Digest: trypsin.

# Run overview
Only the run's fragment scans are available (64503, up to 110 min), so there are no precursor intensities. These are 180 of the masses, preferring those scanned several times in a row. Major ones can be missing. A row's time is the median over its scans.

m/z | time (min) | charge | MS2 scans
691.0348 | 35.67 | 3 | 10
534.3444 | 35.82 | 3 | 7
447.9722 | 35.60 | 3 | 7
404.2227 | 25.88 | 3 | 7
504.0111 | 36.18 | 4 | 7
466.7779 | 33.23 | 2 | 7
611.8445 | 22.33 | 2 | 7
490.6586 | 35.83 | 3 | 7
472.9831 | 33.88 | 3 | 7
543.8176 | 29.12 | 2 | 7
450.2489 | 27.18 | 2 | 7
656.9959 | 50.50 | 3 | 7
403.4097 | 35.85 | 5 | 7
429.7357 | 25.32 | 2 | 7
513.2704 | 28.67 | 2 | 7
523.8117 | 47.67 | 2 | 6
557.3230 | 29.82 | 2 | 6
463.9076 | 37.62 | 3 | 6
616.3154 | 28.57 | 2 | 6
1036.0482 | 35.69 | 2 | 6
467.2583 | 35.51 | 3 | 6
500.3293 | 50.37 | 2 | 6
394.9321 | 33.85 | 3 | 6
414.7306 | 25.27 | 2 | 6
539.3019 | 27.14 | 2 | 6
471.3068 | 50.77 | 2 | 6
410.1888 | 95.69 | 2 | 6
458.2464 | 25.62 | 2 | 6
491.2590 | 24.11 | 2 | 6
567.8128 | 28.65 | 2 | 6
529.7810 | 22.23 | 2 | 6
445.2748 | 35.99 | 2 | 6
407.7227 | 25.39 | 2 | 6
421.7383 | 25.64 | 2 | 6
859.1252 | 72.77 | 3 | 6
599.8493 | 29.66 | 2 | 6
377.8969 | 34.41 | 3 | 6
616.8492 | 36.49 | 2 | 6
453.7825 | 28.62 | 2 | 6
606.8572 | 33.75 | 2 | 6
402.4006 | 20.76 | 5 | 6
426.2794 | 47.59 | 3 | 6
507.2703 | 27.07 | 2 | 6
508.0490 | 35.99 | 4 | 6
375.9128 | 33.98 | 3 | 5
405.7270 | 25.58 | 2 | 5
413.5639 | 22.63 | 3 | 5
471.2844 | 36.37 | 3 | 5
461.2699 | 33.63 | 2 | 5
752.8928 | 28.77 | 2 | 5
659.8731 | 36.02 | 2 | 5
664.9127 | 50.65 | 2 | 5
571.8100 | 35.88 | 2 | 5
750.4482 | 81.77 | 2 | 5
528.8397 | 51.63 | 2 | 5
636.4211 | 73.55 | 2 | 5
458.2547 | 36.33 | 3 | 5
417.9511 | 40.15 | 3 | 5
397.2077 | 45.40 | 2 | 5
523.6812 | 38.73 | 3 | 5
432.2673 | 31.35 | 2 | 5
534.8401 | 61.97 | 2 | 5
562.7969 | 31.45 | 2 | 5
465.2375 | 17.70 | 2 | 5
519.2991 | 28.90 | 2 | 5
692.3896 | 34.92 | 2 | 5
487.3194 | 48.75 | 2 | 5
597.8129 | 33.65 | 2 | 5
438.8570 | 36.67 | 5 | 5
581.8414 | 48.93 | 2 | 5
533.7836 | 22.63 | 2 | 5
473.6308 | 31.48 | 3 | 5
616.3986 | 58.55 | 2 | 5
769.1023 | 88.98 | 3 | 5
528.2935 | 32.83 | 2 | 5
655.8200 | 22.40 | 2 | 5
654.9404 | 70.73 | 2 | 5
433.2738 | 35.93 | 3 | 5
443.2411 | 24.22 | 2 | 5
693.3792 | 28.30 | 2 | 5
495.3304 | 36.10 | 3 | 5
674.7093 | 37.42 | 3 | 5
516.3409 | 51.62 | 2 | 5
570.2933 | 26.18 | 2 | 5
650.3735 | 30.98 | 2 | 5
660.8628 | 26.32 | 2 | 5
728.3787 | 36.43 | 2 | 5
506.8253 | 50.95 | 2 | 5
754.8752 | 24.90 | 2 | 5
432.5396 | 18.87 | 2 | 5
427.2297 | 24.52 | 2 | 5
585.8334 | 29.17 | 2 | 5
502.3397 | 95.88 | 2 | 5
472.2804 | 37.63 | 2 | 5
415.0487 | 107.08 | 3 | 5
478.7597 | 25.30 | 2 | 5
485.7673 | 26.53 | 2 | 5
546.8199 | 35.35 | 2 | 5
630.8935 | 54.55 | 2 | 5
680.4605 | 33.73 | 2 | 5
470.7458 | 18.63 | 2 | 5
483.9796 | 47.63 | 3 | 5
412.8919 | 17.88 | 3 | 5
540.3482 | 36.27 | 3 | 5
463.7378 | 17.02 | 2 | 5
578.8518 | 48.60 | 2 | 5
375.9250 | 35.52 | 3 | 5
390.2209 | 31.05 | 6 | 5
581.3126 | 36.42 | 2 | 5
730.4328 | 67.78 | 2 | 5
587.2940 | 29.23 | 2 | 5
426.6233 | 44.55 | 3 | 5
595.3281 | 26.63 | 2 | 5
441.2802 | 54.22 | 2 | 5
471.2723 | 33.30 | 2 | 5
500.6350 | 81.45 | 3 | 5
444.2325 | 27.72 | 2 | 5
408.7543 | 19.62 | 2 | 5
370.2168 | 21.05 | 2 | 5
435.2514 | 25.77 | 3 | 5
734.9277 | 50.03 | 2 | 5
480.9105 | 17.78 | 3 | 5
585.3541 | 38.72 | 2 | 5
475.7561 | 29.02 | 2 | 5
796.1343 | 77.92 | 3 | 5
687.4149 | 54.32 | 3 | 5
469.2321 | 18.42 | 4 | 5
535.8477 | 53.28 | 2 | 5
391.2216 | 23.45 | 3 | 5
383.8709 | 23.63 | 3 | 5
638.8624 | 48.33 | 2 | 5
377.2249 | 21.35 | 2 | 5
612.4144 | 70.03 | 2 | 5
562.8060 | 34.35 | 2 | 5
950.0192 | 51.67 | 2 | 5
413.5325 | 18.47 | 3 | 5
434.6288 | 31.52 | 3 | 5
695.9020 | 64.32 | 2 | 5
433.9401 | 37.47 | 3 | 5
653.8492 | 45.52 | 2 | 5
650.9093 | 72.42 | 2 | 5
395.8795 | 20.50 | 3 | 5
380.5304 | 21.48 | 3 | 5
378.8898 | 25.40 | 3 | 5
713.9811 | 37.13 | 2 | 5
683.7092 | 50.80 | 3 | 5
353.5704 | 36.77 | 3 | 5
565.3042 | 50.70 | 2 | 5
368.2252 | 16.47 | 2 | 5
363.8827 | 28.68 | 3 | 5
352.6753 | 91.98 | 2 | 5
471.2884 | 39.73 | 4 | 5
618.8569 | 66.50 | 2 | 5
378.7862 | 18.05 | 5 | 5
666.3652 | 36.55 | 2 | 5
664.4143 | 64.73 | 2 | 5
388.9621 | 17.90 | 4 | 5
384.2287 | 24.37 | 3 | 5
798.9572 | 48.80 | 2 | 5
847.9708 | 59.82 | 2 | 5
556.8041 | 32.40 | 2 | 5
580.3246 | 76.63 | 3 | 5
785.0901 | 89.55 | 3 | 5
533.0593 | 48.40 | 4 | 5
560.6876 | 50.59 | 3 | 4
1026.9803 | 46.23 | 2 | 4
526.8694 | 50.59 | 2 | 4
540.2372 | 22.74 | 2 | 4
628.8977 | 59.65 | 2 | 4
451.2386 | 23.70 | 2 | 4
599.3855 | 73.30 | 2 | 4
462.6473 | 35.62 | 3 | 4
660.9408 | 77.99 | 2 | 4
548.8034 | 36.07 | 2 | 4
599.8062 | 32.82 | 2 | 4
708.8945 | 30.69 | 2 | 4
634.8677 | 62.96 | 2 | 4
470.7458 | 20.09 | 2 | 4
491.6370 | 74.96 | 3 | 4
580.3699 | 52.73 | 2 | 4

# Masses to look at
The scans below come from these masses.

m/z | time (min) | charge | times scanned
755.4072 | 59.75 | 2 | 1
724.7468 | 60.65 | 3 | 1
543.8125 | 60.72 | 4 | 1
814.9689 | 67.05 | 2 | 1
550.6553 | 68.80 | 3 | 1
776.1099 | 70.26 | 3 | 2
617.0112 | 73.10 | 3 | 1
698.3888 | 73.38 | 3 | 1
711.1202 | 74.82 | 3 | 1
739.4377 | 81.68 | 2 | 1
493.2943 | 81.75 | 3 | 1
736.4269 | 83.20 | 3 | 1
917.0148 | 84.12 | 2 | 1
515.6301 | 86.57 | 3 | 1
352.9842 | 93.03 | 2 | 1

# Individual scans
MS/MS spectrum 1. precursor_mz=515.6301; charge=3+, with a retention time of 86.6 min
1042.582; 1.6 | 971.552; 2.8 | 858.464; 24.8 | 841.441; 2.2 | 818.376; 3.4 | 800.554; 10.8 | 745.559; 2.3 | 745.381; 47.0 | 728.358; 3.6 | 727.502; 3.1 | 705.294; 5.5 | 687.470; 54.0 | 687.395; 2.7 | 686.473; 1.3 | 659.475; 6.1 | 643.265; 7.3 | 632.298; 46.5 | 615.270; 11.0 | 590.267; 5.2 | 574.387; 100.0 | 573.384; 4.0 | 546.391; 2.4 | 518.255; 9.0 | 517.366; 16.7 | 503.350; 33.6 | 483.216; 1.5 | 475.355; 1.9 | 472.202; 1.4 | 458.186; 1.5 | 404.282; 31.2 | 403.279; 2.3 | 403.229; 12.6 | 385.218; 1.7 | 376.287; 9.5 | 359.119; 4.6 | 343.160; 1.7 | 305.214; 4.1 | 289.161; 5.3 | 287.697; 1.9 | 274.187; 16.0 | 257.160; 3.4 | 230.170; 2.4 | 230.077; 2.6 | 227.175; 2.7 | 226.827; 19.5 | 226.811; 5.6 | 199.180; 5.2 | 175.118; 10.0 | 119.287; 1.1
Ranking: {"(+304.21)-VLPIIDWDNR": "very high"}
Interpreted peaks: y1 175.118, y2 289.161, whole tag 305.214, a1 376.287, b1 404.282, b2 517.366, y4 590.267, y5 705.294, b4 727.502, y6 818.376
Likely co-fragmented peptide: (+304.21)-VVAILLNDEVR (3+, m/z 515.65): y2 274.187, y3 403.229, b2 503.350, y4 518.255, b3 574.387, y5 632.298, b4 687.470, y6 745.381, b5 800.554, y7 858.464, y8 971.552, y9 1042.582

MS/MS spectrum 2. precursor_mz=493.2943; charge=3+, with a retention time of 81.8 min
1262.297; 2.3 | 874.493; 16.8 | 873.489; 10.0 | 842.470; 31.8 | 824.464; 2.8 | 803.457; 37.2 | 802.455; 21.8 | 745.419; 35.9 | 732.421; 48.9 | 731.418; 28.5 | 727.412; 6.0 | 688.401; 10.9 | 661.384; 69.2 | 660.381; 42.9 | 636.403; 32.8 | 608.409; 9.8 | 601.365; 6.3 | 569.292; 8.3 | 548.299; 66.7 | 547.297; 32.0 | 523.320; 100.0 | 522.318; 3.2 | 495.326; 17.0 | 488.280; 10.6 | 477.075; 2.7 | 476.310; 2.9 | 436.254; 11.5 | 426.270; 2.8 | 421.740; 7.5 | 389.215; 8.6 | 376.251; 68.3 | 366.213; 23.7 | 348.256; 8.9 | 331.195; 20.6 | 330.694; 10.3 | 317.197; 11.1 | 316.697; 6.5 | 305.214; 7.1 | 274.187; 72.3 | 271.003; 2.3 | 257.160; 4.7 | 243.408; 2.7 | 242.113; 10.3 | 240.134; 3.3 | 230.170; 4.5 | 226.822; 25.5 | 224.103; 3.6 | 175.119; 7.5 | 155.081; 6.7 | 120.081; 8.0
Ranking: {"(+304.21)-AFLPGSLVDVR": "very high"}
Interpreted peaks: immonium F 120.081, internal PG 155.081, y1 175.119, internal PGS-H2O 224.103, internal PGS 242.113, y2-NH3 257.160, y2 274.187, whole tag 305.214, a1 348.256, b1 376.251, y3 389.215, y8^2 421.740, y4 488.280, a2 495.326, b2 523.320, internal PGSLVD 569.292, y5 601.365, a3 608.409, b3 636.403, y6 688.401, y7-H2O 727.412, y7 745.419, y8-H2O 824.464, y8 842.470

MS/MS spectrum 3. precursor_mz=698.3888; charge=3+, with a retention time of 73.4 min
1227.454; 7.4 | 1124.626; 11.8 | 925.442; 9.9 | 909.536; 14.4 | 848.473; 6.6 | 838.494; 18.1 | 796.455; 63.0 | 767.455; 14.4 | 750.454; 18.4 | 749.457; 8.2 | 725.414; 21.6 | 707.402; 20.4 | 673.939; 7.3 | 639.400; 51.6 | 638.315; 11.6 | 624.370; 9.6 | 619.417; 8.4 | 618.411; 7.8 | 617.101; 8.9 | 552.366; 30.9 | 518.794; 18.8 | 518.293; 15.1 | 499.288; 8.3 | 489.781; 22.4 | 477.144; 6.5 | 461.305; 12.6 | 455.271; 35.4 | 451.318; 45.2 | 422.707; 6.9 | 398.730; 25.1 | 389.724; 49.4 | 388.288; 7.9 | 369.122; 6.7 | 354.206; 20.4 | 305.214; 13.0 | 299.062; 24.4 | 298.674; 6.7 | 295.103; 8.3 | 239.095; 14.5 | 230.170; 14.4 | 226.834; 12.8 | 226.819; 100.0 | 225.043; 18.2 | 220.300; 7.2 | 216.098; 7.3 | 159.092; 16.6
Ranking: {"(+304.21)-GVYTALSGAMAQSTK(+304.21)": "very high"}
Interpreted peaks: internal SGA 216.098, whole tag 305.214, y1 451.318, b2 461.305, y2 552.366, b3 624.370, y3 639.400, b4-H2O 707.402, b4 725.414, y4 767.455, b5 796.455, y5 838.494, b6 909.536, b9 1124.626

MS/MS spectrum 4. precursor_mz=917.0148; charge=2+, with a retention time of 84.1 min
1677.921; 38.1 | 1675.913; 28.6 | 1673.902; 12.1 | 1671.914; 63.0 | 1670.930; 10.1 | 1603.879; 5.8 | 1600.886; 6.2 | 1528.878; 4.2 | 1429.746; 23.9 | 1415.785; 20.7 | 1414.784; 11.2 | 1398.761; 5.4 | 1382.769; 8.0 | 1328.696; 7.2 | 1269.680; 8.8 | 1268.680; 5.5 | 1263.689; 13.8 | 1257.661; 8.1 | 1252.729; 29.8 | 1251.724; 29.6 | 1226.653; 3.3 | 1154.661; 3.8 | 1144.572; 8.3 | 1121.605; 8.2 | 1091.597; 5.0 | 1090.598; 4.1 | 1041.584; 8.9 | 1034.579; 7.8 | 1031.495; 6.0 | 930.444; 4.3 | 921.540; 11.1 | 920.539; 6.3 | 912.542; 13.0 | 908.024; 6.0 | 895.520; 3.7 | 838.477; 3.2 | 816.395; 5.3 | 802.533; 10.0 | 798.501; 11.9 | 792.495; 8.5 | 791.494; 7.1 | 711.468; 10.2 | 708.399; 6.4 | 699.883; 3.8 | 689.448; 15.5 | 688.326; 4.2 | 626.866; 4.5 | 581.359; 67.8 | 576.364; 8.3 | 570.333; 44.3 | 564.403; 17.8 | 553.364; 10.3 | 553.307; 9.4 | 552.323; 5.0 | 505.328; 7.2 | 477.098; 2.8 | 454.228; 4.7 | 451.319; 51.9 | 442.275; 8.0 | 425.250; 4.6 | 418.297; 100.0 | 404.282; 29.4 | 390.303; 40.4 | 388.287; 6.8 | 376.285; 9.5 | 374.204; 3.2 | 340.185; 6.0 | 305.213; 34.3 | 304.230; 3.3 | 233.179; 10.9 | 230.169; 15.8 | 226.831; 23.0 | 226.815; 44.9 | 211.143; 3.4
Ranking: {"(+304.21)-VTALLTNMDQPLGR": "very high"}
Interpreted peaks: whole tag 305.213, a1 376.285, b1 404.282, y4-NH3 425.250, y4 442.275, internal DQPL 454.228, b2 505.328, y5-NH3 553.307, y5 570.333, b3 576.364, b4 689.448, b5 802.533, y7 816.395, y8 930.444, y9 1031.495, y10 1144.572, y11 1257.661, b9 1263.689, y12 1328.696, y13 1429.746

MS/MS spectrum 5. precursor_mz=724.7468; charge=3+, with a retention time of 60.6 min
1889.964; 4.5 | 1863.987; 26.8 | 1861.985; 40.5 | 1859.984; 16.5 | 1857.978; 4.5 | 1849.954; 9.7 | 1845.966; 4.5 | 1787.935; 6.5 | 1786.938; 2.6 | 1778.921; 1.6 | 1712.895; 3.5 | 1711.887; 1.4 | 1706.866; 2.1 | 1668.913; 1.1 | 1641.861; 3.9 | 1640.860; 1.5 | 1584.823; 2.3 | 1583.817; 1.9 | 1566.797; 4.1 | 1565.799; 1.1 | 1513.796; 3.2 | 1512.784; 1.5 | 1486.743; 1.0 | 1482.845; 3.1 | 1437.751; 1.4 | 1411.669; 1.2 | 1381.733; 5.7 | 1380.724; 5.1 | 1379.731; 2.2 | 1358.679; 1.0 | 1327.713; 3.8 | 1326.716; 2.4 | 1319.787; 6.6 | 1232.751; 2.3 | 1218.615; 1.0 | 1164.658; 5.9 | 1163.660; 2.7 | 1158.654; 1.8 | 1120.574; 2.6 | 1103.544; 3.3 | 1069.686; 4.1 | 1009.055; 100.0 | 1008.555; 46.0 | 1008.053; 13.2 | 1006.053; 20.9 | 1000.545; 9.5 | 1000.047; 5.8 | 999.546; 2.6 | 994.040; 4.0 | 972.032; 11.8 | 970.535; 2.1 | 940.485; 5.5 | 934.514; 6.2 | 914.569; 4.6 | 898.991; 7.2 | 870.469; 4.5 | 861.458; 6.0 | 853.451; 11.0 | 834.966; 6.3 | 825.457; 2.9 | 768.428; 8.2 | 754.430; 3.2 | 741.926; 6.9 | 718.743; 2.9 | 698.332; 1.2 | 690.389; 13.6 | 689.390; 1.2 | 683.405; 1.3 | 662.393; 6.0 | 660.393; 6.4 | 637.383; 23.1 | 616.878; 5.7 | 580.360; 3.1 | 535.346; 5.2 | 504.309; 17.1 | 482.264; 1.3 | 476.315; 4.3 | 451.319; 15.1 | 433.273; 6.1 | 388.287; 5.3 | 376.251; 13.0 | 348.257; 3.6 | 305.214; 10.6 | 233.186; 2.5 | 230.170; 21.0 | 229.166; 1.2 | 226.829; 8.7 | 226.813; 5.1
Ranking: {"(+304.21)-AGAWYSYK(+304.21)GEK(+304.21)": "very high"}
Interpreted peaks: whole tag 305.214, a1 348.257, b1 376.251, b2 433.273, y1 451.319, a3 476.315, b3 504.309, y4^2 535.346, y2 580.360, y5^2 616.878, y3 637.383, y6^2 660.393, a4 662.393, internal SYK(+304.21) 683.405, b4 690.389, parent-H2O^3 718.743, y7^2 741.926, b8^2 768.428, a5 825.457, y8^2 834.966, b5 853.451, b10^2 861.458, y10^2 898.991, b6 940.485, y4 1069.686, b7 1103.544, y5 1232.751, y6 1319.787, y7 1482.845, y8 1668.913

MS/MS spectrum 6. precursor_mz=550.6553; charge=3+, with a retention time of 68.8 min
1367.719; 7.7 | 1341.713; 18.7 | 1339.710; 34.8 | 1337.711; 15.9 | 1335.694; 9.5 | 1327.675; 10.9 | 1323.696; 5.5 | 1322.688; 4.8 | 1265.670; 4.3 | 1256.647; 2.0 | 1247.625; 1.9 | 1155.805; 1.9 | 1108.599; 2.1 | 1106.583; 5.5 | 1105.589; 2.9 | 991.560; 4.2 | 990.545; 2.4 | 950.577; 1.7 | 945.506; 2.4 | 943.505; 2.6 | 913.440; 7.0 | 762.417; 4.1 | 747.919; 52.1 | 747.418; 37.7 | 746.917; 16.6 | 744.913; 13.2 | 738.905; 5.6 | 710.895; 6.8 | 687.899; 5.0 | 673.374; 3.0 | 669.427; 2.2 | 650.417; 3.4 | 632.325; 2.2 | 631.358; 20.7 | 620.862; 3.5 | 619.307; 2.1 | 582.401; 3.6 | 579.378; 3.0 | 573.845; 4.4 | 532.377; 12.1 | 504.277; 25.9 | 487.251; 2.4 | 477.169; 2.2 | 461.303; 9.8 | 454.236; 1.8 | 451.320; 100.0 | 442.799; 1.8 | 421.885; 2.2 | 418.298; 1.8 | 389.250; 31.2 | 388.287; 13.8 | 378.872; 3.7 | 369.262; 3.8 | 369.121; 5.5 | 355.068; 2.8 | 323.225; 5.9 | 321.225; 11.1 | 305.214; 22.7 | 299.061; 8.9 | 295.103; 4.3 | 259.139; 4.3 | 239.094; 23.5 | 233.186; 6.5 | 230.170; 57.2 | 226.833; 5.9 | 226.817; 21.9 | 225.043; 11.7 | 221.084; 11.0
Ranking: {"(+304.21)-K(+304.21)FFDDLTR": "high"}
Interpreted peaks: y2-NH3 259.139, whole tag 305.214, b1^2 369.262, y3 389.250, b2^2 442.799, y4-NH3 487.251, y4 504.277, b4^2 573.845, y5 619.307, b5^2 631.358, b6^2 687.899, y7 913.440

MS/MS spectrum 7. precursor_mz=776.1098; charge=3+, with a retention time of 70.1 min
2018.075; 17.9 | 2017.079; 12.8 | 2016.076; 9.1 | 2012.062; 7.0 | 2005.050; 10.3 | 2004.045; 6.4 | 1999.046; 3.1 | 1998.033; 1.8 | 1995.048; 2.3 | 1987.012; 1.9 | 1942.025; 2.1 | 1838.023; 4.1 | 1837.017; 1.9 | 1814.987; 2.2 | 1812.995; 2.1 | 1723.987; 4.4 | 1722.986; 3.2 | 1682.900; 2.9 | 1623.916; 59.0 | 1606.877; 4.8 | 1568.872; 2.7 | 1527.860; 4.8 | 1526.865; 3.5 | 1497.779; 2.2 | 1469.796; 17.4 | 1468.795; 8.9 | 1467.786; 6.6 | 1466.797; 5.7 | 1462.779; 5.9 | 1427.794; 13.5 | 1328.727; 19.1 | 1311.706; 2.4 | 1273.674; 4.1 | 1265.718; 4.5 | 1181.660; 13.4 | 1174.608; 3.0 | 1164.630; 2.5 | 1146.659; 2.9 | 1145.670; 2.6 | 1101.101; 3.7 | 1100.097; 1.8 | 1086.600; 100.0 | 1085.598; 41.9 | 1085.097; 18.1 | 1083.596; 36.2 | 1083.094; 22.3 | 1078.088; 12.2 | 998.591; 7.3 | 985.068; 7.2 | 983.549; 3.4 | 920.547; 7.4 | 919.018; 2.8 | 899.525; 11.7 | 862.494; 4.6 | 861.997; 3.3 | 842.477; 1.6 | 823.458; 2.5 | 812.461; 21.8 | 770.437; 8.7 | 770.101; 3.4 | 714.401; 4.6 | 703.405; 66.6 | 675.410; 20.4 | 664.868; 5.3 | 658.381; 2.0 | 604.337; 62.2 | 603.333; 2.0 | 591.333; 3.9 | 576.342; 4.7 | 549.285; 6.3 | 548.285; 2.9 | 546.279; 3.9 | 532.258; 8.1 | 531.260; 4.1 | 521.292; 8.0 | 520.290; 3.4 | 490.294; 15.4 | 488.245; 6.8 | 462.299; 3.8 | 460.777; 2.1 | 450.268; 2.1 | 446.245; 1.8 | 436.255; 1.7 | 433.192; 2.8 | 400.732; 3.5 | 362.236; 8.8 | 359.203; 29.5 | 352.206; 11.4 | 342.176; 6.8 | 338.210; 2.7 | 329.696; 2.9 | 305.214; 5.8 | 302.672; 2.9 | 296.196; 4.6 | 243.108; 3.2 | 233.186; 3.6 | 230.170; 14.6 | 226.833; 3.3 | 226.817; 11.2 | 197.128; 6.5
Ranking: {"(+304.21)-GQNVPVVFFNK(+304.21)EPSR": "very high"}
Interpreted peaks: internal VP 197.128, internal QN 243.108, internal VPV 296.196, whole tag 305.214, y3-NH3 342.176, y3 359.203, b1 362.236, y5^2 460.777, a2 462.299, y4 488.245, b2 490.294, a3 576.342, y7^2 591.333, b3 604.337, y8^2 664.868, a4 675.410, b4 703.405, y9^2 714.401, parent-H2O^3 770.101, parent-NH3^3 770.437, y11^2 812.461, internal FNK(+304.21)E 823.458, y12^2 861.997, y12^2 isotope 862.494, b6 899.525, y13^2 919.018, y5 920.547, b7 998.591, b8 1145.670, y7-NH3 1164.630, y7 1181.660, y8-NH3 1311.706, y8 1328.727, y9 1427.794, y10 1526.865, y10 isotope 1527.860, y11-NH3 1606.877, y11 1623.916, y12 1722.986, y12 isotope 1723.987, y13 1837.017, y13 isotope 1838.023

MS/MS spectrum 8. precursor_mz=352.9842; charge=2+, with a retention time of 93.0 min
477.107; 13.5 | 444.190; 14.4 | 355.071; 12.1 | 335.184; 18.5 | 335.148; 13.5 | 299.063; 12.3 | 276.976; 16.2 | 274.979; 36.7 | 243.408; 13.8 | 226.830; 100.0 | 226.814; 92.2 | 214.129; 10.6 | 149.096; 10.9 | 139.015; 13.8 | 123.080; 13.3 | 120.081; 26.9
Ranking: unknown

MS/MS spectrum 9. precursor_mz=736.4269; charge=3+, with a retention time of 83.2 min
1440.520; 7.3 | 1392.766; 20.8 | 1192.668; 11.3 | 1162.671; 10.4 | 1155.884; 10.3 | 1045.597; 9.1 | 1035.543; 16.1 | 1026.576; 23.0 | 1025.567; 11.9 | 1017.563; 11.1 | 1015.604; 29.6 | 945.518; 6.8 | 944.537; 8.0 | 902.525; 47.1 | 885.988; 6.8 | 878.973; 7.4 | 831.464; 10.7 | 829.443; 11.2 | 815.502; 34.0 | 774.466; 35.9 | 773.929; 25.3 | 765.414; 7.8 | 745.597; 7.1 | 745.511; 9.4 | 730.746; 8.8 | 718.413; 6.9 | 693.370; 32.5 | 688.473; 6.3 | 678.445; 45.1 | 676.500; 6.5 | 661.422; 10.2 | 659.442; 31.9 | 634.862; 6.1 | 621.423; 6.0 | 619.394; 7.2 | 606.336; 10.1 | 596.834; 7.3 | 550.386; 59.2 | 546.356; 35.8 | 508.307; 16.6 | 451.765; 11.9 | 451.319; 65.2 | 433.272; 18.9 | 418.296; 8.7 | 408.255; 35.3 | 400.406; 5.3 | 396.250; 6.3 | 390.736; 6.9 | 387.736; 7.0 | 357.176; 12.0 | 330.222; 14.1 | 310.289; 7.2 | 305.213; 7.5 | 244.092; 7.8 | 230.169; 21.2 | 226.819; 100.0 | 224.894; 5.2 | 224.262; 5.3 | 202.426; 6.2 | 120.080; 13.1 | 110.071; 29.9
Ranking: {"(+304.21)-QLLDQLFTEHQVK(+304.21)": "very high"}
Interpreted peaks: immonium H 110.071, immonium F 120.080, internal DQ 244.092, whole tag 305.213, internal LDQ 357.176, y4^2 408.255, b1 433.272, y1 451.319, b2 546.356, y2 550.386, y7^2 596.834, b3 659.442, y3-NH3 661.422, y3 678.445, parent-NH3^3 730.746, b10^2 765.414, b4 774.466, y4 815.502, b11^2 829.443, y11^2 831.464, b12^2 878.973, b5 902.525, y5 944.537, b6 1015.604, y6 1045.597, b7 1162.671, y7 1192.668, b9 1392.766

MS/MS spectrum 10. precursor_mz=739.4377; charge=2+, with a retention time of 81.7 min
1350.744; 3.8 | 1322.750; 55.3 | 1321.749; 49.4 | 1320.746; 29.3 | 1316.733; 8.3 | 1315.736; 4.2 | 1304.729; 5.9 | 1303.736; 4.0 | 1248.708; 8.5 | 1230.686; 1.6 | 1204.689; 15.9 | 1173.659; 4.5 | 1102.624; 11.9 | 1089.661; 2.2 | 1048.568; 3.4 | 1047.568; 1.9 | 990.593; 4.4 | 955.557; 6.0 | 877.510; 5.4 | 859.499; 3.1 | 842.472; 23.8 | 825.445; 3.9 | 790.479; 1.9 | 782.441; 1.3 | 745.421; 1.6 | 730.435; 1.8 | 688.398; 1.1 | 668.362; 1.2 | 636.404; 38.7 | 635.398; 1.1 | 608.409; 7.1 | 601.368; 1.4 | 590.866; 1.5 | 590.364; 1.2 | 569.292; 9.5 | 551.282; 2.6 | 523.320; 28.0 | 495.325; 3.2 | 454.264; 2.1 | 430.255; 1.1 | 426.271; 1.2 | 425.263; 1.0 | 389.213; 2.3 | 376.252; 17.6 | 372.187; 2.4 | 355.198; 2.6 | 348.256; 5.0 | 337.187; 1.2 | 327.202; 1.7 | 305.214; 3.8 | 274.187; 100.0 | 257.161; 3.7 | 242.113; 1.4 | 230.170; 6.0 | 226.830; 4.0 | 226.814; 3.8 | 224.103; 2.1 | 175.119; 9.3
The same neutral mass as scan 2, in a different charge state and at about the same time. Shared peaks include scan 2's b3, y1, y2, y3, y5, y6, y7 and y8.
Ranking: {"(+304.21)-AFLPGSLVDVR": "very high"}
Interpreted peaks: y1 175.119, internal PGS-H2O 224.103, internal PGS 242.113, y2-NH3 257.161, y2 274.187, whole tag 305.214, a1 348.256, internal LPGS 355.198, y3-NH3 372.187, b1 376.252, y3 389.213, internal PGSLV 454.264, a2 495.325, b2 523.320, internal PGSLVD 569.292, y5 601.368, a3 608.409, b3 636.404, y6 688.398, parent-H2O^2 730.435, y7 745.421, b5 790.479, y8-NH3 825.445, y8 842.472, b6-H2O 859.499, b6 877.510, y9 955.557, b7 990.593, b8 1089.661, y10 1102.624, b9 1204.689

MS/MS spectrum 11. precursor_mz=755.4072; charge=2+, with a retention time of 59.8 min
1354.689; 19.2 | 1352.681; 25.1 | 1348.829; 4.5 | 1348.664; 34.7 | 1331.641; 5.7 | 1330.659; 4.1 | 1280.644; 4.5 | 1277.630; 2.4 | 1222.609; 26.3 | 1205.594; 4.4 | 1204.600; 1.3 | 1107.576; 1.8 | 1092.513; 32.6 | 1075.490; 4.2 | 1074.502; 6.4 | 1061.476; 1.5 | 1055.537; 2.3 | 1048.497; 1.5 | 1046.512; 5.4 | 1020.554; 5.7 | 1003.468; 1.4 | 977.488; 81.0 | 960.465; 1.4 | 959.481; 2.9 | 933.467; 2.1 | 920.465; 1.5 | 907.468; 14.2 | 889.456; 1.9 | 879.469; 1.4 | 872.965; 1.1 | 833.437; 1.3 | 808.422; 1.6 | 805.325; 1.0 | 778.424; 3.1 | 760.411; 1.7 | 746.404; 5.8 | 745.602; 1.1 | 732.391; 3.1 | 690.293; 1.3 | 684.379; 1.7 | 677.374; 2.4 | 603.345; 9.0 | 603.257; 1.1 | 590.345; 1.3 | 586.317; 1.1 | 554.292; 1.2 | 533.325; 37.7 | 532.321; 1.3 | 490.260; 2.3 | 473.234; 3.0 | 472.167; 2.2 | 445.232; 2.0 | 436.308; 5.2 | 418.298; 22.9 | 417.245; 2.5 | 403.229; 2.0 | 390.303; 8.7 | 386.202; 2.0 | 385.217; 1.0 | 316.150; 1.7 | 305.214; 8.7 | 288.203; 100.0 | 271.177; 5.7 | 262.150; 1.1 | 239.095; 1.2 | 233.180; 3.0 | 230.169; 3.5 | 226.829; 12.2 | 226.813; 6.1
Ranking: {"(+304.21)-LN(+0.98)GSTEISDLR": "low", "(+304.21)-IN(+0.98)GSTEISDLR": "low"}
The I/L forms fit the peaks equally well.
Interpreted peaks under the best match: y2-NH3 271.177, y2 288.203, whole tag 305.214, internal ISD 316.150, y3-H2O 385.217, y3-NH3 386.202, a1 390.303, y3 403.229, b1 418.298, y4-NH3 473.234, y4 490.260, b2 533.325, y5-NH3 586.317, b3 590.345, y5 603.345, b4 677.374, y6 732.391, parent-H2O^2 746.404, b5-H2O 760.411, b5 778.424, y7 833.437, a6 879.469, b6-H2O 889.456, b6 907.468, y8 920.465, y9-H2O 959.481, y9-NH3 960.465, y9 977.488, b7 1020.554, y10-H2O 1074.502, y10-NH3 1075.490, y10 1092.513, b8 1107.576, b9-H2O 1204.600, b9-NH3 1205.594, b9 1222.609

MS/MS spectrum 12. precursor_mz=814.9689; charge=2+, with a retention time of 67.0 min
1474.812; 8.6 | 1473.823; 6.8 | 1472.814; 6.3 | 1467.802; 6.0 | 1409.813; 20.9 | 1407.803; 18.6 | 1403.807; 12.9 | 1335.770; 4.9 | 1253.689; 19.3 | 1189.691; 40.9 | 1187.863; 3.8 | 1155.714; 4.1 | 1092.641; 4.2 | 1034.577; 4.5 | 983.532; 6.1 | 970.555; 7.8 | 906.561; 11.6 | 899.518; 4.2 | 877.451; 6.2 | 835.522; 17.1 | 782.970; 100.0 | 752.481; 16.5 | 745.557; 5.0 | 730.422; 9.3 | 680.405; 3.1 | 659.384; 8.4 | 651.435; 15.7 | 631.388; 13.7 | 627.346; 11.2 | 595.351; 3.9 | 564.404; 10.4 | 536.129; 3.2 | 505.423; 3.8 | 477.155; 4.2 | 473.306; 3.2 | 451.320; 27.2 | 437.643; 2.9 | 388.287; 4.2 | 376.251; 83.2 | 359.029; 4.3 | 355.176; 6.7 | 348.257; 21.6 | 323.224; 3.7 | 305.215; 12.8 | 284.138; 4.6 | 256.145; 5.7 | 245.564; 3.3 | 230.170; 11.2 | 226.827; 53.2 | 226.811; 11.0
Ranking: {"(+304.21)-APWAM(+15.99)TSLK(+304.21)": "very high"}
Interpreted peaks: whole tag 305.215, a1 348.257, internal PWA 355.176, b1 376.251, y1 451.320, b2 473.306, y2 564.404, y8-CH4SO^2 595.351, y8^2 627.346, a3 631.388, y3 651.435, b3 659.384, b4 730.422, y4 752.481, parent-CH4SO^2 782.970, y5-CH4SO 835.522, b5 877.451, y5 899.518, y6-CH4SO 906.561, y6 970.555, y7-CH4SO 1092.641, y8-CH4SO 1189.691, y8 1253.689

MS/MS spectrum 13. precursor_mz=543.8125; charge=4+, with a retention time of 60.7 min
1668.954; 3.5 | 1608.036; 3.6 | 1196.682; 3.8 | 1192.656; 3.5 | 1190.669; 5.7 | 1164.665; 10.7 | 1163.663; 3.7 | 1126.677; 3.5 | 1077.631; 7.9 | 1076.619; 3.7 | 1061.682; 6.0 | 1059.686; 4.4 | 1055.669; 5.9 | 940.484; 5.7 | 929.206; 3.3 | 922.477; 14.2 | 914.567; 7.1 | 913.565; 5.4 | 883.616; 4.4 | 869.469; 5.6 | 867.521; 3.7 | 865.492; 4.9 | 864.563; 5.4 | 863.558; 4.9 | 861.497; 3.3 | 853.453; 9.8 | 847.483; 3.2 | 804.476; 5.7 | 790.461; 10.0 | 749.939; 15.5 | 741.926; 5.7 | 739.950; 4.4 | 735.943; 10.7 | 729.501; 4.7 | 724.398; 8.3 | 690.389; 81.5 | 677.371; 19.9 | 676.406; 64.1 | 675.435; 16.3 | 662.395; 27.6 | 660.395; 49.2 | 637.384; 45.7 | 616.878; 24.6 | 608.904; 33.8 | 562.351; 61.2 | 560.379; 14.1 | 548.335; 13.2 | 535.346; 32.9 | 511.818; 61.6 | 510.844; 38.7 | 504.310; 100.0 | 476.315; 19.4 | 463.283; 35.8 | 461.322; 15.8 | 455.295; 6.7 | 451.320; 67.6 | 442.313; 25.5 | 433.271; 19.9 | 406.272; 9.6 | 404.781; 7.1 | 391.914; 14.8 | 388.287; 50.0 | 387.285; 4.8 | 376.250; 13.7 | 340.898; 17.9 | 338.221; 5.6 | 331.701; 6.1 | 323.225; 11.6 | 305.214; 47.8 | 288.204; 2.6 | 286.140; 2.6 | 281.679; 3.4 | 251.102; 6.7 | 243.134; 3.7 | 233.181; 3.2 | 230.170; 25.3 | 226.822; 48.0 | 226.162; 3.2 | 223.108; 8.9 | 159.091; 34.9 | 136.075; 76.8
Same neutral mass as scan 5, at another charge and at about the same time. Recurring here: that scan's b5, b6, y1, y3, y4^2, y5^2, y6^2 and y7^2.
Ranking: {"(+304.21)-AGAWYSYK(+304.21)GEK(+304.21)": "very high"}
Interpreted peaks: immonium Y 136.075, immonium W 159.091, internal YS-CO 223.108, y1^2 226.162, internal YS 251.102, y2-H2O^2 281.679, whole tag 305.214, b1 376.250, b2 433.271, y1 451.320, a3 476.315, b3 504.310, y4^2 535.346, y2-H2O 562.351, y5^2 616.878, y3 637.384, y6^2 660.395, a4 662.395, b4 690.389, y7^2 741.926, b5 853.453, b6-H2O 922.477, b6 940.484

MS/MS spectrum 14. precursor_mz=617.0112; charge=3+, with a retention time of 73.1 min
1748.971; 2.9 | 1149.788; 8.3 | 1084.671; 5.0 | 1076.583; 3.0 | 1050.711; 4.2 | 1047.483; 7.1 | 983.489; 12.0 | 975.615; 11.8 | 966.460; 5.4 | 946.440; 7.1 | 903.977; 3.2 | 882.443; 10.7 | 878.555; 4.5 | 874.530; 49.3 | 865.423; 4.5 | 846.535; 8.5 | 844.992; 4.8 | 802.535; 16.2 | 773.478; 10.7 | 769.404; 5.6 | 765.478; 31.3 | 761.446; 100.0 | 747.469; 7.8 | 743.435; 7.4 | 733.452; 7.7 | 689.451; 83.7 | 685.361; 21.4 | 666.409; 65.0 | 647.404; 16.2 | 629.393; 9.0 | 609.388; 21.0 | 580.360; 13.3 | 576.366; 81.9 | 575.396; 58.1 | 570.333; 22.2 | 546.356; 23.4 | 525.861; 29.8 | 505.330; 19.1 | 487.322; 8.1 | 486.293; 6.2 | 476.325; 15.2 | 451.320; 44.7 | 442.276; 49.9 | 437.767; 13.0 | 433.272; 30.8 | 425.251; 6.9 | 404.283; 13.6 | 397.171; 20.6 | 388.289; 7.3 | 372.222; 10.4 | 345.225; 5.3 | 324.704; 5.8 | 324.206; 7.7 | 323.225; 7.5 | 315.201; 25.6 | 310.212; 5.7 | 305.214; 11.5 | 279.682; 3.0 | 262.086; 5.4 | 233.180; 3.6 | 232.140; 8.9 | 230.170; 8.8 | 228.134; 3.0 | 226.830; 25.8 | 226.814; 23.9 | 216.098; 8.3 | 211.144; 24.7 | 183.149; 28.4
Compared with scan 4, the neutral mass is about 16.00 Da heavier. Shared peaks include that scan's b1, b2, b3, b4, b5, y4 and y5. Shifted by that mass: that scan's y8 to 946.440, y9 to 1047.483.
Ranking: {"(+304.21)-VTALLTNM(+15.99)DQPLGR": "very high"}
Interpreted peaks: y2 232.140, whole tag 305.214, y3 345.225, b1 404.283, y4-NH3 425.251, y4 442.276, b2-H2O 487.322, b2 505.330, y5 570.333, b3 576.366, y6 685.361, b4 689.451, b5 802.535, y8-CH4SO 882.443, y8 946.440, y9-CH4SO 983.489, y9 1047.483
Likely co-fragmented peptide: (+304.21)-QITNIPIVGGTK(+304.21) (3+, m/z 617.05): y1 451.320, b2 546.356, y3 609.388, b3 647.404, y4 666.409, b4 761.446, y5 765.478, b5 874.530, y6 878.555, y7 975.615, b7 1084.671

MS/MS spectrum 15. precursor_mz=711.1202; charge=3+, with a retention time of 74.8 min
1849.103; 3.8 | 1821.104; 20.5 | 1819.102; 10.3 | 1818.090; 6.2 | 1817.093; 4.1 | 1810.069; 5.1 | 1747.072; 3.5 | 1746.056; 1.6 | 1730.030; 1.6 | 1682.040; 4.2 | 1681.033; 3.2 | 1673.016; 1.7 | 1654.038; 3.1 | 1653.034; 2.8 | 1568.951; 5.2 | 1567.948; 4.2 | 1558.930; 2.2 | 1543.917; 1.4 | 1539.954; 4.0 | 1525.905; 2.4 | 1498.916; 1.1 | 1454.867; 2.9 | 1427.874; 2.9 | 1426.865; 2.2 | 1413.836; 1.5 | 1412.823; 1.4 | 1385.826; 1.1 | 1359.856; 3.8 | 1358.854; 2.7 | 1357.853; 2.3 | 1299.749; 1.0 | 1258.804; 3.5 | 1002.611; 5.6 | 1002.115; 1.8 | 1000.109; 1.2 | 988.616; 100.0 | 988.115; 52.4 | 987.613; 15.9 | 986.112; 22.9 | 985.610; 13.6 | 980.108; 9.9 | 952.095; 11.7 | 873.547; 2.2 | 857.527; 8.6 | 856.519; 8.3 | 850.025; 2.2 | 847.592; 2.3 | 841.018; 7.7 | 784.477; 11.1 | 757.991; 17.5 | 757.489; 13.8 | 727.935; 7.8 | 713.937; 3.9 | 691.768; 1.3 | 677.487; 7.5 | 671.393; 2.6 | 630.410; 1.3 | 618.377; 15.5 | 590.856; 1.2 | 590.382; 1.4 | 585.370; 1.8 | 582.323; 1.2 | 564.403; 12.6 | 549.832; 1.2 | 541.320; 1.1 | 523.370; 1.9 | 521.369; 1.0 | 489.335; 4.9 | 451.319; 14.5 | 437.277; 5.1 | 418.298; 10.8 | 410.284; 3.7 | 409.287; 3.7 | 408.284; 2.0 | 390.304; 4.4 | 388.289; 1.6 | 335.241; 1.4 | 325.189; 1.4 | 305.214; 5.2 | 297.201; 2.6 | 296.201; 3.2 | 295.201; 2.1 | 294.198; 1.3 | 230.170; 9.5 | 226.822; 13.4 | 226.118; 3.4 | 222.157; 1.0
Ranking: {"(+304.21)-IAEVRPQVSGIILK(+304.21)": "very high"}
Interpreted peaks: whole tag 305.214, internal PQV 325.189, a1 390.304, b1 418.298, b5^2 437.277, y1 451.319, b2 489.335, b7-NH3^2 541.320, b7^2 549.832, y2 564.403, internal PQVSGI 582.323, a3 590.382, b8-NH3^2 590.856, b3 618.377, b10^2 671.393, y3 677.487, b11^2 727.935, y11^2 757.489, y11^2 isotope 757.991, b12^2 784.477, b13^2 841.018, y5 847.592, b5-NH3 856.519, y13^2 857.527, b5 873.547, y9 1258.804, a11 1426.865, a11 isotope 1427.874, b11 1454.867, a12 1539.954, b12 1567.948, b12 isotope 1568.951, a13 1653.034, a13 isotope 1654.038, b13 1681.033, b13 isotope 1682.040

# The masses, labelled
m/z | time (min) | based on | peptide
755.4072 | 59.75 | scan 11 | (+304.21)-LN(+0.98)GSTEISDLR (I or L uncertain)
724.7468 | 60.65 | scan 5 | (+304.21)-AGAWYSYK(+304.21)GEK(+304.21)
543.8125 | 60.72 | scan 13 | (+304.21)-AGAWYSYK(+304.21)GEK(+304.21)
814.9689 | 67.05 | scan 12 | (+304.21)-APWAM(+15.99)TSLK(+304.21)
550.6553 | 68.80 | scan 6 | (+304.21)-K(+304.21)FFDDLTR
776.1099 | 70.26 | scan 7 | (+304.21)-GQNVPVVFFNK(+304.21)EPSR
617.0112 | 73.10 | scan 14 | (+304.21)-VTALLTNM(+15.99)DQPLGR
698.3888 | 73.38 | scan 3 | (+304.21)-GVYTALSGAMAQSTK(+304.21)
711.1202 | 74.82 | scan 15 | (+304.21)-IAEVRPQVSGIILK(+304.21)
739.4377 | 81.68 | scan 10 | (+304.21)-AFLPGSLVDVR
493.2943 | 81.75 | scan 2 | (+304.21)-AFLPGSLVDVR
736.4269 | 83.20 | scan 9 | (+304.21)-QLLDQLFTEHQVK(+304.21)
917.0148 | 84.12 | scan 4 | (+304.21)-VTALLTNMDQPLGR
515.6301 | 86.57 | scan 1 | (+304.21)-VLPIIDWDNR
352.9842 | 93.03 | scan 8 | unlabelled